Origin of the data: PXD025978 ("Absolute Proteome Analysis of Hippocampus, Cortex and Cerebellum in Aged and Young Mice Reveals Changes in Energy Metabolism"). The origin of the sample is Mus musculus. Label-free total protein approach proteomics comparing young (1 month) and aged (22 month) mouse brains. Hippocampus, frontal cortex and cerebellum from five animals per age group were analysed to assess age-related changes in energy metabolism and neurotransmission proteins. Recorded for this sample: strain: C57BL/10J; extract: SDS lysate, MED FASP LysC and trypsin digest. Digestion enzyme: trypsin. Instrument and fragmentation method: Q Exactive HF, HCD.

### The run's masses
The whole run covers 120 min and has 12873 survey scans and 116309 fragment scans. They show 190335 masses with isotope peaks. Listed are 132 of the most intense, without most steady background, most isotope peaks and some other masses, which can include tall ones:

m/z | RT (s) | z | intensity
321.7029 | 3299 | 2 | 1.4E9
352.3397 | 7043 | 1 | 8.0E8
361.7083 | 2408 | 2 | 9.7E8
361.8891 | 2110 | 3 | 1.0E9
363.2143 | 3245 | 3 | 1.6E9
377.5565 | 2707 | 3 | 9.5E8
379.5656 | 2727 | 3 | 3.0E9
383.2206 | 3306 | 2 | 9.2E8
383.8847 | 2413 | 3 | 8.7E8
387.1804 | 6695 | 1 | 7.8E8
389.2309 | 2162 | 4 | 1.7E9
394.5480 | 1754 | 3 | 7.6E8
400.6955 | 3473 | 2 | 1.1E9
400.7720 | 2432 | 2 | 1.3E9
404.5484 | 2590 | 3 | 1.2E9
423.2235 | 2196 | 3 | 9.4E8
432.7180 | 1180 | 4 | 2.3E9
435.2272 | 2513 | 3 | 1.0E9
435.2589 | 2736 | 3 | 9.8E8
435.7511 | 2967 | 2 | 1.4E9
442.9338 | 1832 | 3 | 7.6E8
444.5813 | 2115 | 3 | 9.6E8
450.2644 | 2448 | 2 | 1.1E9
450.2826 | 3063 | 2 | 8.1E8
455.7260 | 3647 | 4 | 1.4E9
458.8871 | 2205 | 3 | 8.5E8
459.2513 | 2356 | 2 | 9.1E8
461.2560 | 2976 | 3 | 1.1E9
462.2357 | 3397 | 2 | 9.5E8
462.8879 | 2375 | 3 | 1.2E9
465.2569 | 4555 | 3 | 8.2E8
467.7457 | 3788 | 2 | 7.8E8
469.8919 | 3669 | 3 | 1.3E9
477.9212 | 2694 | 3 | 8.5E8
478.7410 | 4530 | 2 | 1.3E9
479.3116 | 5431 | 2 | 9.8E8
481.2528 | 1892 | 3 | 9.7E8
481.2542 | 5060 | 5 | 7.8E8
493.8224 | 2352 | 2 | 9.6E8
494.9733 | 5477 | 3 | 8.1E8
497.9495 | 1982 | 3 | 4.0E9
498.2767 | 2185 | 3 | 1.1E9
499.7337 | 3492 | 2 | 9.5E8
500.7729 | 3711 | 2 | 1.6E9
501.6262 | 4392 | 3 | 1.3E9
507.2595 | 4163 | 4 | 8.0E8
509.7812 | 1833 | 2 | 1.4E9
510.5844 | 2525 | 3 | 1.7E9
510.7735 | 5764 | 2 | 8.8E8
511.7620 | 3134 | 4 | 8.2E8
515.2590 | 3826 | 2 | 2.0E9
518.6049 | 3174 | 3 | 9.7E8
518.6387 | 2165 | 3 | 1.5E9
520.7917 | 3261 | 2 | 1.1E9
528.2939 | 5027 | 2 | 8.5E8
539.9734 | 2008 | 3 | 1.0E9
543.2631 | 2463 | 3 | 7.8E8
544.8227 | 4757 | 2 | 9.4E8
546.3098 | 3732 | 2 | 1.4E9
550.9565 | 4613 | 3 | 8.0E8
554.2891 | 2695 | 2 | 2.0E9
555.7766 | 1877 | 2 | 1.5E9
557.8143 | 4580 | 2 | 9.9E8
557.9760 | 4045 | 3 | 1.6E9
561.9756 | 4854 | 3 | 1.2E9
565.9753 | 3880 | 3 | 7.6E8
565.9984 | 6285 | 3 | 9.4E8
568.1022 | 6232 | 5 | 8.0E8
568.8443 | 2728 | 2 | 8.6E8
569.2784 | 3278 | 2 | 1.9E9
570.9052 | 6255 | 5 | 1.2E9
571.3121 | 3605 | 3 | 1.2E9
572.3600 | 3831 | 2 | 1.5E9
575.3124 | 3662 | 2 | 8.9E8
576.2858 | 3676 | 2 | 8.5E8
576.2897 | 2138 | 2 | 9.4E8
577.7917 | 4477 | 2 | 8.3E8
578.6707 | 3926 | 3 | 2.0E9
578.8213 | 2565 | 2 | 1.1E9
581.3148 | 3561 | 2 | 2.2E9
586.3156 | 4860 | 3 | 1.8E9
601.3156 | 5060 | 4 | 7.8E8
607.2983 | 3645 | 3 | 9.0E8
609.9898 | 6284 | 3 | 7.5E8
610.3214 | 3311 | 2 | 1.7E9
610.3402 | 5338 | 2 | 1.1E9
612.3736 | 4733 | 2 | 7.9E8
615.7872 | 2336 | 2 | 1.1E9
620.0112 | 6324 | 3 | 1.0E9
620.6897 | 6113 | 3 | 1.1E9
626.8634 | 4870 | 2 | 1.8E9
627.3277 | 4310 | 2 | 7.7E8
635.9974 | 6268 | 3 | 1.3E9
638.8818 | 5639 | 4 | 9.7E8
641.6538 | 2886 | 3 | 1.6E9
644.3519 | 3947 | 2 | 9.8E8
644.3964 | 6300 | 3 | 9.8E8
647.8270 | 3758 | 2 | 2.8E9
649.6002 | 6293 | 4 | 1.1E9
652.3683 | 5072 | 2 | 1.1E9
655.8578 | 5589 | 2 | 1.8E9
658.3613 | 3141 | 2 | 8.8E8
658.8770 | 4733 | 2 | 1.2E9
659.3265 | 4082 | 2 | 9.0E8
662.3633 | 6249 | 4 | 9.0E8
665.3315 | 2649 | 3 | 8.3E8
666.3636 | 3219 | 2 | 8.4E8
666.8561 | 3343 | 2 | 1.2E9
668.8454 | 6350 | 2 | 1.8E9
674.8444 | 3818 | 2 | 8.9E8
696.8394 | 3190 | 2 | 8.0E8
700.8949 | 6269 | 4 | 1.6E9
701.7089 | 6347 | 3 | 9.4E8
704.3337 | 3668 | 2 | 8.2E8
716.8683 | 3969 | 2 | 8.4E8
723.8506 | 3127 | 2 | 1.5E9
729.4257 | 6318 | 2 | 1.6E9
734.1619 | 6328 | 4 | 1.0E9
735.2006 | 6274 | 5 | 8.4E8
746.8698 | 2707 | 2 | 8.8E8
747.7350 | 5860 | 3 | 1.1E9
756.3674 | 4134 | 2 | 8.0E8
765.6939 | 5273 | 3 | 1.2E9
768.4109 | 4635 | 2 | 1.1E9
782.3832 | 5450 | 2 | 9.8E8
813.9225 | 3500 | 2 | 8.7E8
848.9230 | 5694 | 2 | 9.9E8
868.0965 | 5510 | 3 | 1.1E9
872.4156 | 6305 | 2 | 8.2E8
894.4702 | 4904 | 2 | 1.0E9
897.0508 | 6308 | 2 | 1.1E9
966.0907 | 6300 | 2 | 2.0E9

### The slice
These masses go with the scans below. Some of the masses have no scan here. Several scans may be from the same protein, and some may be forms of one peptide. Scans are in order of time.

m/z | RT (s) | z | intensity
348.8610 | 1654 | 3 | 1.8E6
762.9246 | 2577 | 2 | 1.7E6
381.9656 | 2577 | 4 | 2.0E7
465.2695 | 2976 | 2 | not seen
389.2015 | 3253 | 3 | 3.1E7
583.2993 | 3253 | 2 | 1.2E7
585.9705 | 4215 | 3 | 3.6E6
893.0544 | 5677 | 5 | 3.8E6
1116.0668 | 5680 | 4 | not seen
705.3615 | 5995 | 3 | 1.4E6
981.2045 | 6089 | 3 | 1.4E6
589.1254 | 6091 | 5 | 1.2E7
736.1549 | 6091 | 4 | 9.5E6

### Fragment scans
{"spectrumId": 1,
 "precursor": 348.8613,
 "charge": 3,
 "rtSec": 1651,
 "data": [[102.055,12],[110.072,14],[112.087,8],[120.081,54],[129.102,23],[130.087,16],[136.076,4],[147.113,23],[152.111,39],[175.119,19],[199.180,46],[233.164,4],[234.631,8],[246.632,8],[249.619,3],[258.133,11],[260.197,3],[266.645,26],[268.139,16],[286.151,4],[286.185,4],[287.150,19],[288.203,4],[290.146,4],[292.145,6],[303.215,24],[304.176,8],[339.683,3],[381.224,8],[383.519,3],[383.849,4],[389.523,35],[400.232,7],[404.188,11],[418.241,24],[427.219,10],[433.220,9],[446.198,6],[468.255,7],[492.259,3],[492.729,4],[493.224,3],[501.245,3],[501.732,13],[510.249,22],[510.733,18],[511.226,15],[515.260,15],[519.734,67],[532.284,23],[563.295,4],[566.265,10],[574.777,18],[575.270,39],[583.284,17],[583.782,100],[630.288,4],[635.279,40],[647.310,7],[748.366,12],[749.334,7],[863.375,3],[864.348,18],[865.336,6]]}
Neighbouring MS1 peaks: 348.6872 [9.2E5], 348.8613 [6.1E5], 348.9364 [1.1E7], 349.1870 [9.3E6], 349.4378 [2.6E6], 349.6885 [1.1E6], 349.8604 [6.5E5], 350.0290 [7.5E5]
Fragment matches: {"175.119": "y_1", "303.215": "y_2", "152.111": "y_2++", "418.241": "y_3", "427.219": "b_4", "286.185": "y_2-NH3", "400.232": "y_3-H2O", "112.087": "Imm-R-NH3"}
Peptide: ITDPTVDKR (confidence 0.25)

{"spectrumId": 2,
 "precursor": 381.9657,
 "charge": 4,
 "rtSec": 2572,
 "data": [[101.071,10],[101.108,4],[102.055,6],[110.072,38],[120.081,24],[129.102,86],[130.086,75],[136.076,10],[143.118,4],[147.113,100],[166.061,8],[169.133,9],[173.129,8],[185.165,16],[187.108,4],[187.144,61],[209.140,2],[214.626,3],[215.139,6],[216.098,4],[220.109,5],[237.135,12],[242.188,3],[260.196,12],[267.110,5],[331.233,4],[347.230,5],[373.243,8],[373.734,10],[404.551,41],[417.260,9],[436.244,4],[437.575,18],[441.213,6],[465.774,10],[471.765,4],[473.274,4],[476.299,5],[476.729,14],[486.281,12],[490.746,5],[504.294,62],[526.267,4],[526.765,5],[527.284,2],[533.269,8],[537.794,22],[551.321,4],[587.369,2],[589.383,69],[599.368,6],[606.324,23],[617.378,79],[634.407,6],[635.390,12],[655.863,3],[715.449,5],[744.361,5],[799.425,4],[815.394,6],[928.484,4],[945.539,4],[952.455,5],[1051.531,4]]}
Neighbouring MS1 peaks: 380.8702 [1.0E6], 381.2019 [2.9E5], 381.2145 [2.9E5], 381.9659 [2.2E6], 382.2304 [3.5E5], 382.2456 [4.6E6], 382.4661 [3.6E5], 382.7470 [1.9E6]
Fragment matches: {"147.113": "y_1", "260.196": "y_2", "331.233": "y_3", "945.539": "y_8", "473.274": "y_8++", "537.794": "y_9++", "606.324": "y_10++", "404.551": "y_10+++", "655.863": "y_11++", "437.575": "y_11+++", "215.139": "b_2", "129.102": "y_1-H2O", "130.086": "y_1-NH3", "242.188": "y_2-H2O", "187.144": "a_2", "209.140": "VH-CO internal", "237.135": "VH internal", "267.110": "HE internal", "101.108": "Imm-K", "102.055": "Imm-E", "110.072": "Imm-H"}
Peptide: TIVHESERLEALK (confidence 0.99)

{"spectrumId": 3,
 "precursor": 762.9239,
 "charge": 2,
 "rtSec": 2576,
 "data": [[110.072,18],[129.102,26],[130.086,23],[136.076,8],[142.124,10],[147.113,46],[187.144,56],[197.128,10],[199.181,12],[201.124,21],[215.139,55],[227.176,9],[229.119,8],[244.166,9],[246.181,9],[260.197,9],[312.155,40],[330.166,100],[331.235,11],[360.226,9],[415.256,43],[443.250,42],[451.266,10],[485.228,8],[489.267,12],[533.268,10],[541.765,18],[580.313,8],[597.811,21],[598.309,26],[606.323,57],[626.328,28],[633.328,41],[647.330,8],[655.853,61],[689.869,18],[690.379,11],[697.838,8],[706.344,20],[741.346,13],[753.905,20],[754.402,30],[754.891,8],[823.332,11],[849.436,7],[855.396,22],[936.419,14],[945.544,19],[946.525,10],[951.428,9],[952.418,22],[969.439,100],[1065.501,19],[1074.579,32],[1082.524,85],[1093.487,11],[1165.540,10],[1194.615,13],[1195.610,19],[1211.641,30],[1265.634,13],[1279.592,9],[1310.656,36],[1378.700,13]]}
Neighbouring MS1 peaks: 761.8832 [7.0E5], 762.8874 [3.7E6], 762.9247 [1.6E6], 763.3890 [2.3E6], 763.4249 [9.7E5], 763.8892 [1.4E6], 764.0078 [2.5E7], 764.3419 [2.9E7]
Same neutral mass as scan 2, in a different charge state and at about the same time. Recurring here: that scan's b_2, y_1, y_2, y_3, y_8, y_10++ and y_11++.
Fragment matches: {"147.113": "y_1", "260.197": "y_2", "331.235": "y_3", "945.544": "y_8", "1074.579": "y_9", "1211.641": "y_10", "606.323": "y_10++", "655.853": "y_11++", "215.139": "b_2", "451.266": "b_4", "580.313": "b_5", "1194.615": "b_10", "597.811": "b_10++", "633.328": "b_11++", "689.869": "b_12++", "129.102": "y_1-H2O", "130.086": "y_1-NH3", "443.250": "y_4-NH3", "197.128": "b_2-H2O", "187.144": "a_2", "110.072": "Imm-H", "598.309": "b_10++ isotope"}
Peptide: TIVHESERLEALK (confidence 0.99)
Probably mixed in: LTDIINNDHENVK (2+, m/z 762.89): y_2 246.181, b_3 330.166, y_3 360.226, y_4 489.267, y_5 626.328, y_7 855.396, y_8 969.439, y_9 1082.524, y_10 1195.610, b_11 1279.592

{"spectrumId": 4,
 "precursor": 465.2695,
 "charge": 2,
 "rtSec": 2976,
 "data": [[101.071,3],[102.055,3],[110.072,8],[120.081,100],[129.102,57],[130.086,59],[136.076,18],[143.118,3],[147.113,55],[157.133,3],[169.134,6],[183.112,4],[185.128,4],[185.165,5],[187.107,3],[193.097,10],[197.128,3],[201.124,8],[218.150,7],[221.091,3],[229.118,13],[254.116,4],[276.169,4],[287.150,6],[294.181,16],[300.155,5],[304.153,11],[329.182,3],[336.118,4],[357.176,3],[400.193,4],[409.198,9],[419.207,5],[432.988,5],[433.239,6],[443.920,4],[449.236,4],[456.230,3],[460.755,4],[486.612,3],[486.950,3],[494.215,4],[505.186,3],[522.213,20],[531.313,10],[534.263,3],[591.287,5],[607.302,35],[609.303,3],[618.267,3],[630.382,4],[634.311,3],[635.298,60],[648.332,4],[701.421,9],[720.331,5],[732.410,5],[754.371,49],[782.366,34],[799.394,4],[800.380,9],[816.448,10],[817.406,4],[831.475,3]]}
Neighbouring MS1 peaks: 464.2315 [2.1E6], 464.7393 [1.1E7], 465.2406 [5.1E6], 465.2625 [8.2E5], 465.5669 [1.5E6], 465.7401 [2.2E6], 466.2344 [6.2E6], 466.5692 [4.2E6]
Fragment matches: {"147.113": "y_1", "218.150": "y_2", "531.313": "y_5", "630.382": "y_6", "701.421": "y_7", "816.448": "y_8", "229.118": "b_2", "300.155": "b_3", "129.102": "y_1-H2O", "130.086": "y_1-NH3", "329.182": "y_3-H2O", "201.124": "a_2", "357.176": "DAVA internal", "102.055": "Imm-E"}
Peptide: LDAVAIEAK (confidence 0.99)

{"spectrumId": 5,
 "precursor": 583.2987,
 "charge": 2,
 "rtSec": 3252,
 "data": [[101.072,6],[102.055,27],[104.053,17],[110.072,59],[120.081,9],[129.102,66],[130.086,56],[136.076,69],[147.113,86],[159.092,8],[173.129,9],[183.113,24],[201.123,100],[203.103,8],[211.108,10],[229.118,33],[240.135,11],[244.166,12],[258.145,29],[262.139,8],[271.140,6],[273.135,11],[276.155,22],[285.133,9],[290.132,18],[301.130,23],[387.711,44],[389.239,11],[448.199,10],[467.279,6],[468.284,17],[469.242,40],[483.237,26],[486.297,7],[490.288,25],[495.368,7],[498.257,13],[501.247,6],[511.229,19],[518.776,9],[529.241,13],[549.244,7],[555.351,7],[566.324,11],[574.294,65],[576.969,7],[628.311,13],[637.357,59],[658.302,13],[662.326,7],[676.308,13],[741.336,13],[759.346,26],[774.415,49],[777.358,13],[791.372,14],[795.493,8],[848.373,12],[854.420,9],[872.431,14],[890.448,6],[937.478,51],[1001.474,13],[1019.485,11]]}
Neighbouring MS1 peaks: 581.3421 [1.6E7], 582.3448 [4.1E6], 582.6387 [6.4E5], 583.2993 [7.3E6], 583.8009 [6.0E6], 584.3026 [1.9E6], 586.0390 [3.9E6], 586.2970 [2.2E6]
Fragment matches: {"147.113": "y_1", "276.155": "y_2", "389.239": "y_3", "490.288": "y_4", "637.357": "y_5", "774.415": "y_6", "387.711": "y_6++", "937.478": "y_7", "469.242": "y_7++", "518.776": "y_8++", "229.118": "b_2", "529.241": "b_4", "676.308": "b_5", "777.358": "b_6", "890.448": "b_7", "1019.485": "b_8", "129.102": "y_1-H2O", "130.086": "y_1-NH3", "258.145": "y_2-H2O", "211.108": "b_2-H2O", "511.229": "b_4-H2O", "658.302": "b_5-H2O", "759.346": "b_6-H2O", "872.431": "b_7-H2O", "1001.474": "b_8-H2O", "102.055": "a_1", "201.123": "a_2", "501.247": "a_4", "574.294": "precursor-H2O++", "273.135": "YH-CO internal", "285.133": "HF internal", "301.130": "YH internal", "448.199": "YHF internal", "549.244": "YHFT internal", "110.072": "Imm-H", "120.081": "Imm-F", "136.076": "Imm-Y"}
Peptide: EVYHFTLEK (confidence 0.99)

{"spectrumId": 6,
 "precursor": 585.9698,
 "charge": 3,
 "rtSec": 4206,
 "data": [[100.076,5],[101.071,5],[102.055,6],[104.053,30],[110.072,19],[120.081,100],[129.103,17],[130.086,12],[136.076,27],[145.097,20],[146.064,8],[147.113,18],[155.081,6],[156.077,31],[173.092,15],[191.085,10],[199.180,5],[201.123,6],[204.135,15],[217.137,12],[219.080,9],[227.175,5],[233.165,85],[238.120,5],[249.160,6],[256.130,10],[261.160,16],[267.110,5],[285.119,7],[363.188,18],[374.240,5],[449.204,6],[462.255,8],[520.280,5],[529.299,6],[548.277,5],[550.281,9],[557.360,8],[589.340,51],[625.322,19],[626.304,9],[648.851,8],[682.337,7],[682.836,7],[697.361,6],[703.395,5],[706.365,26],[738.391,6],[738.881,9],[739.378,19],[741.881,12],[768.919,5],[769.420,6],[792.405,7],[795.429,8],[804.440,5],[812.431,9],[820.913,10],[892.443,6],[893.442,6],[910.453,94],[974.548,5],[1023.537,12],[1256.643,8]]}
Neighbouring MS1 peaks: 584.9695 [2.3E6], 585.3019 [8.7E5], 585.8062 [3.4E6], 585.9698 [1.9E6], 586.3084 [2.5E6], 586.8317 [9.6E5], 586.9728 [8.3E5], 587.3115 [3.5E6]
Fragment matches: {"156.077": "y_1", "285.119": "y_2", "648.851": "y_12++", "706.365": "y_13++", "741.881": "y_14++", "792.405": "y_15++", "173.092": "b_2", "267.110": "y_2-H2O", "697.361": "y_13-H2O++", "155.081": "b_2-H2O", "256.130": "b_3-H2O", "145.097": "a_2", "102.055": "Imm-E", "110.072": "Imm-H"}
Peptide: ATTADGSSILDRAVIEH (confidence 0.90)

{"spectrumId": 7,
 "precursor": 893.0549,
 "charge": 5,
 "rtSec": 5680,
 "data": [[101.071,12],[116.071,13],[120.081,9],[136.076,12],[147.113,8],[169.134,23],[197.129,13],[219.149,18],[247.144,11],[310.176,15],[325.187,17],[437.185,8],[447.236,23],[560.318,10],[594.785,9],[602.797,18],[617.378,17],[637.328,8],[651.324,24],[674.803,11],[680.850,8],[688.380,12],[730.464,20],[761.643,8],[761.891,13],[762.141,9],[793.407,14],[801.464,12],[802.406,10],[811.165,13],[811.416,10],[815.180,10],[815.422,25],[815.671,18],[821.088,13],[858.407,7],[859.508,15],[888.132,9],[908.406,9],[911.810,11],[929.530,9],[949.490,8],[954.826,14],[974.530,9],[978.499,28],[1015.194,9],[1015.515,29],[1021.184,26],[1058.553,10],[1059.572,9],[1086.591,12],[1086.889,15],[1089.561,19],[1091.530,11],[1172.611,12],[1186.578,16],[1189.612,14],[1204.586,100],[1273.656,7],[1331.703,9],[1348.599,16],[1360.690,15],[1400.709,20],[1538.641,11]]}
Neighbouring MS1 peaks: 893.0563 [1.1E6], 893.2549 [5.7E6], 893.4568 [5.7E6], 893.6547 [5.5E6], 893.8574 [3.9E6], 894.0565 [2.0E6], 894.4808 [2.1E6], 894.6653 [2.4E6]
Fragment matches: {"147.113": "y_1", "310.176": "y_2", "447.236": "y_3", "560.318": "y_4", "688.380": "y_5", "801.464": "y_6", "929.530": "y_7", "1172.611": "y_9", "1273.656": "y_10", "637.328": "y_10++", "1360.690": "y_11", "680.850": "y_11++", "888.132": "y_22+++", "911.810": "y_23+++", "954.826": "y_24+++", "978.499": "y_25+++", "1021.184": "y_26+++", "617.378": "b_5", "730.464": "b_6", "859.508": "b_7", "974.530": "b_8", "1089.561": "b_9", "1204.586": "b_10", "602.797": "b_10++", "651.324": "b_11++", "1400.709": "b_12", "219.149": "b_4-NH3++", "1186.578": "b_10-H2O", "169.134": "PV-CO internal", "197.129": "PV internal", "325.187": "PVQ internal", "101.071": "Imm-Q", "136.076": "Imm-Y"}
Peptide: IARLYLEDDDPVQAEAYINRASLLQNESTNEQLQIHYK (confidence 0.99)

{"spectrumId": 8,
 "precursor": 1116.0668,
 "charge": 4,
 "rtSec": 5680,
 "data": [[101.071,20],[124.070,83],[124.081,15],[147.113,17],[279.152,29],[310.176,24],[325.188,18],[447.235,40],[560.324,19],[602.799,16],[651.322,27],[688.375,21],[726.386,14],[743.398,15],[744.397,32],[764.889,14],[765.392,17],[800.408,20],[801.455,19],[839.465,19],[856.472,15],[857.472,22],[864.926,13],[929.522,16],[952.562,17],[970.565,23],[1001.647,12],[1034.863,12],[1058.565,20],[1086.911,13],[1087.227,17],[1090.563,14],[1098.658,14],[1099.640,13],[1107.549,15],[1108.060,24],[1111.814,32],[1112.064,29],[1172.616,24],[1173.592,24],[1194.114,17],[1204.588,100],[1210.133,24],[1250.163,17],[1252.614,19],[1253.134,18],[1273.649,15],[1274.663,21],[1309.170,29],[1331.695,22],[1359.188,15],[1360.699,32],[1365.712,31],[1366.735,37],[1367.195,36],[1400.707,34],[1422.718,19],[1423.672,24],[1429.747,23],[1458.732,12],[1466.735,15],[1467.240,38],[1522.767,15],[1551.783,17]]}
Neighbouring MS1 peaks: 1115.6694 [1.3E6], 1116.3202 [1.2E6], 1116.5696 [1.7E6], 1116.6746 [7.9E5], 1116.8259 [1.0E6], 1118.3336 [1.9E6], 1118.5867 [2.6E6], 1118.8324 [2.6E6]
The same neutral mass as scan 7, in a different charge state and at about the same time. The peaks in common include scan 7's y_3, y_4, y_5, y_6, y_7, y_9, y_10 and y_11.
Fragment matches: {"147.113": "y_1", "310.176": "y_2", "447.235": "y_3", "560.324": "y_4", "688.375": "y_5", "801.455": "y_6", "929.522": "y_7", "1058.565": "y_8", "1172.616": "y_9", "1273.649": "y_10", "1360.699": "y_11", "1250.163": "y_21++", "1331.695": "y_22++", "1367.195": "y_23++", "1467.240": "y_25++", "1204.588": "b_10", "602.799": "b_10++", "651.322": "b_11++", "1400.707": "b_12", "764.889": "b_13++", "800.408": "b_14++", "864.926": "b_15++", "1173.592": "b_20++", "1252.614": "b_22++", "1309.170": "b_23++", "1365.712": "b_24++", "1429.747": "b_25++", "1422.718": "y_24-H2O++", "1458.732": "y_25-NH3++", "1522.767": "y_26-NH3++", "1111.814": "precursor-NH3++++", "325.188": "PVQ internal", "101.071": "Imm-Q", "765.392": "b_13++ isotope", "1112.064": "precursor-NH3++++ isotope", "1274.663": "y_10 isotope"}
Peptide: IARLYLEDDDPVQAEAYINRASLLQNESTNEQLQIHYK (confidence 0.99)

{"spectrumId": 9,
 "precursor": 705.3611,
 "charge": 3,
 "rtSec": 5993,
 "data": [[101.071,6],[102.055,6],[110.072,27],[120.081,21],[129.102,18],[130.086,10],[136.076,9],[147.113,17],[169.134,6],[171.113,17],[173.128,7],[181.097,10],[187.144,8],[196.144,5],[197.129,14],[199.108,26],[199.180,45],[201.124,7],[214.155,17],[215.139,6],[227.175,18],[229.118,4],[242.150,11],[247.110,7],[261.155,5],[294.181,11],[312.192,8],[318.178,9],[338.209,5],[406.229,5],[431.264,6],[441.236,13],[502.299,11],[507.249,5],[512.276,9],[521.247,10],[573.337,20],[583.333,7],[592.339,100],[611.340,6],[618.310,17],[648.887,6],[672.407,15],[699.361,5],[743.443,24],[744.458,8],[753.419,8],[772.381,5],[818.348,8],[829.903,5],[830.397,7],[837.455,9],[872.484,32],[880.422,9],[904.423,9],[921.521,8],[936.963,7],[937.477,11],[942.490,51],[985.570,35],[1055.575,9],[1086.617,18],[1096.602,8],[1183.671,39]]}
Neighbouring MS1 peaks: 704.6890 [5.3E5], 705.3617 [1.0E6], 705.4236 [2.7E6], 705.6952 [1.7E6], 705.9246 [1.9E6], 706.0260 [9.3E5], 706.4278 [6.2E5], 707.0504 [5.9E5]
Fragment matches: {"147.113": "y_1", "406.229": "y_4", "618.310": "y_6", "942.490": "y_9", "1055.575": "y_10", "772.381": "y_14++", "829.903": "y_15++", "880.422": "y_16++", "936.963": "y_17++", "242.150": "b_2", "129.102": "y_1-H2O", "130.086": "y_1-NH3", "201.124": "y_2-NH3", "338.209": "b_3-NH3", "904.423": "b_8-H2O", "101.071": "a_1", "214.155": "a_2", "699.361": "precursor-H2O+++", "110.072": "Imm-H", "120.081": "Imm-F"}
Peptide: QLLTDFCTHLPNLPDSTAK (confidence 0.99)
Probably mixed in: ILPTLEAVAALGNK (2+, m/z 705.42): b_2 227.175, y_2 261.155, y_3 318.178, y_4 431.264, y_5 502.299, y_6 573.337, y_7 672.407, y_8 743.443, y_9 872.484, y_10 985.570, y_11 1086.617, y_12 1183.671

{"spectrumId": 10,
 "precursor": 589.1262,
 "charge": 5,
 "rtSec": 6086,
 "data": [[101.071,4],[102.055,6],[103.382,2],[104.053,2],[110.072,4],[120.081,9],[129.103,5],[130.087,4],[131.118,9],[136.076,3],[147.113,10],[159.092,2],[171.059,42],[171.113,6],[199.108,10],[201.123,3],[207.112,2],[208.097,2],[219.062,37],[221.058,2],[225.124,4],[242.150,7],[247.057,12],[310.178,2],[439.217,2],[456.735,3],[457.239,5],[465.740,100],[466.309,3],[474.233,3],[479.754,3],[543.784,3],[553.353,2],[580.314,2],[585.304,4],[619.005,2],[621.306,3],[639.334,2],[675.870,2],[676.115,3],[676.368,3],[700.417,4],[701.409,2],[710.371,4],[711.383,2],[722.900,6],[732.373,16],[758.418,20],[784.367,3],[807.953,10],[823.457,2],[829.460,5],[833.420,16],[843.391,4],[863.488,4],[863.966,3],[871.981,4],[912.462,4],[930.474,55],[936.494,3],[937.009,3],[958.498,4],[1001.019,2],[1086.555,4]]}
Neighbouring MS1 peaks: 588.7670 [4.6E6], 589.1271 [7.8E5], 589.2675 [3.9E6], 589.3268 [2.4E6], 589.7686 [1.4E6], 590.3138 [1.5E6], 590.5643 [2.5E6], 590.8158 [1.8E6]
Fragment matches: {"147.113": "y_1", "439.217": "y_3", "639.334": "y_5", "710.371": "y_6", "823.457": "y_7", "722.900": "y_12++", "758.418": "y_13++", "807.953": "y_14++", "871.981": "y_15++", "936.494": "y_16++", "1001.019": "y_17++", "242.150": "b_2", "129.103": "y_1-H2O", "130.087": "y_1-NH3", "225.124": "b_2-NH3", "101.071": "Imm-Q", "102.055": "Imm-E", "110.072": "Imm-H", "120.081": "Imm-F", "136.076": "Imm-Y"}
Peptide: IQPRVISFEEQVASIRQHLASIYEK (confidence 0.99)

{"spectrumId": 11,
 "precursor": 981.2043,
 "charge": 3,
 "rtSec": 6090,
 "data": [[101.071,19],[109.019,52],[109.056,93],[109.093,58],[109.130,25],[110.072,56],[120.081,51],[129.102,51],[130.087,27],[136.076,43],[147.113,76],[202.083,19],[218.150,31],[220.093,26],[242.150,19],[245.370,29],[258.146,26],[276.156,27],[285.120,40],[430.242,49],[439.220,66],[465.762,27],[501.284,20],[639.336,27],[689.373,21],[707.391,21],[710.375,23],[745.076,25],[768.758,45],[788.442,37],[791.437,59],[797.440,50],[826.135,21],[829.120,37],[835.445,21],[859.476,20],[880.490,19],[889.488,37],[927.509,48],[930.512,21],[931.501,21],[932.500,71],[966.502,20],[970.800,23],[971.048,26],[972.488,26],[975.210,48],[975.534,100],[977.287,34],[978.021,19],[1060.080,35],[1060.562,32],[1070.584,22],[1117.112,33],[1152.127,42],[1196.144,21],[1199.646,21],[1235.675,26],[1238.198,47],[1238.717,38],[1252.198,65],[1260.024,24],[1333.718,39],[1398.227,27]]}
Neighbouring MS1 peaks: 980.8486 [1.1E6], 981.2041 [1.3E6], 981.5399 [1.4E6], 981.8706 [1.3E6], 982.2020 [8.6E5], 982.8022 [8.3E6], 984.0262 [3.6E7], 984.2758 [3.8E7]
Same neutral mass as scan 10, at another charge and at about the same time. Recurring here: scan 10's b_2, y_1, y_3, y_5 and y_6.
Fragment matches: {"147.113": "y_1", "276.156": "y_2", "439.220": "y_3", "639.336": "y_5", "710.375": "y_6", "242.150": "b_2", "1070.584": "b_9", "1199.646": "b_10", "927.509": "b_16++", "1060.080": "b_18++", "1152.127": "b_20++", "1252.198": "b_22++", "1333.718": "b_23++", "1398.227": "b_24++", "129.102": "y_1-H2O", "130.087": "y_1-NH3", "258.146": "y_2-H2O", "975.210": "precursor-H2O+++", "975.534": "precursor-NH3+++", "101.071": "Imm-Q", "110.072": "Imm-H", "120.081": "Imm-F", "136.076": "Imm-Y"}
Peptide: IQPRVISFEEQVASIRQHLASIYEK (confidence 0.90)

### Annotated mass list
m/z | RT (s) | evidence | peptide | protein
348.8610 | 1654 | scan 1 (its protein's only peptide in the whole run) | ITDPTVDKR (only a guess) | Kdm1b, if the peptide is right (rests on one peptide)
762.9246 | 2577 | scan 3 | TIVHESERLEALK | Cops4
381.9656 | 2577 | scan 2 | TIVHESERLEALK | Cops4
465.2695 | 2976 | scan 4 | LDAVAIEAK | Abtb3
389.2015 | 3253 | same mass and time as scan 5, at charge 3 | EVYHFTLEK | Cops4
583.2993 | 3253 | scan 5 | EVYHFTLEK | Cops4
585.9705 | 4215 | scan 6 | ATTADGSSILDRAVIEH | Cops4
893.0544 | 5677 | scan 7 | IARLYLEDDDPVQAEAYINRASLLQNESTNEQLQIHYK | Cops4
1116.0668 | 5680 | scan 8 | IARLYLEDDDPVQAEAYINRASLLQNESTNEQLQIHYK | Cops4
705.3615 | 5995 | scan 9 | QLLTDFCTHLPNLPDSTAK | Cops4
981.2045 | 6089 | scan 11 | IQPRVISFEEQVASIRQHLASIYEK | Cops4
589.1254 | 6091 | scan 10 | IQPRVISFEEQVASIRQHLASIYEK | Cops4
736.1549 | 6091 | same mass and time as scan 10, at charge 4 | IQPRVISFEEQVASIRQHLASIYEK | Cops4

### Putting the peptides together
- Scans 2, 3, 5, 6, 7, 8, 9, 10 and 11: 6 peptides of COP9 signalosome complex subunit 4 (Cops4, O88544). These scans cover residues 64-116, 151-188, 215-227 and 291-307 of its 406 residues.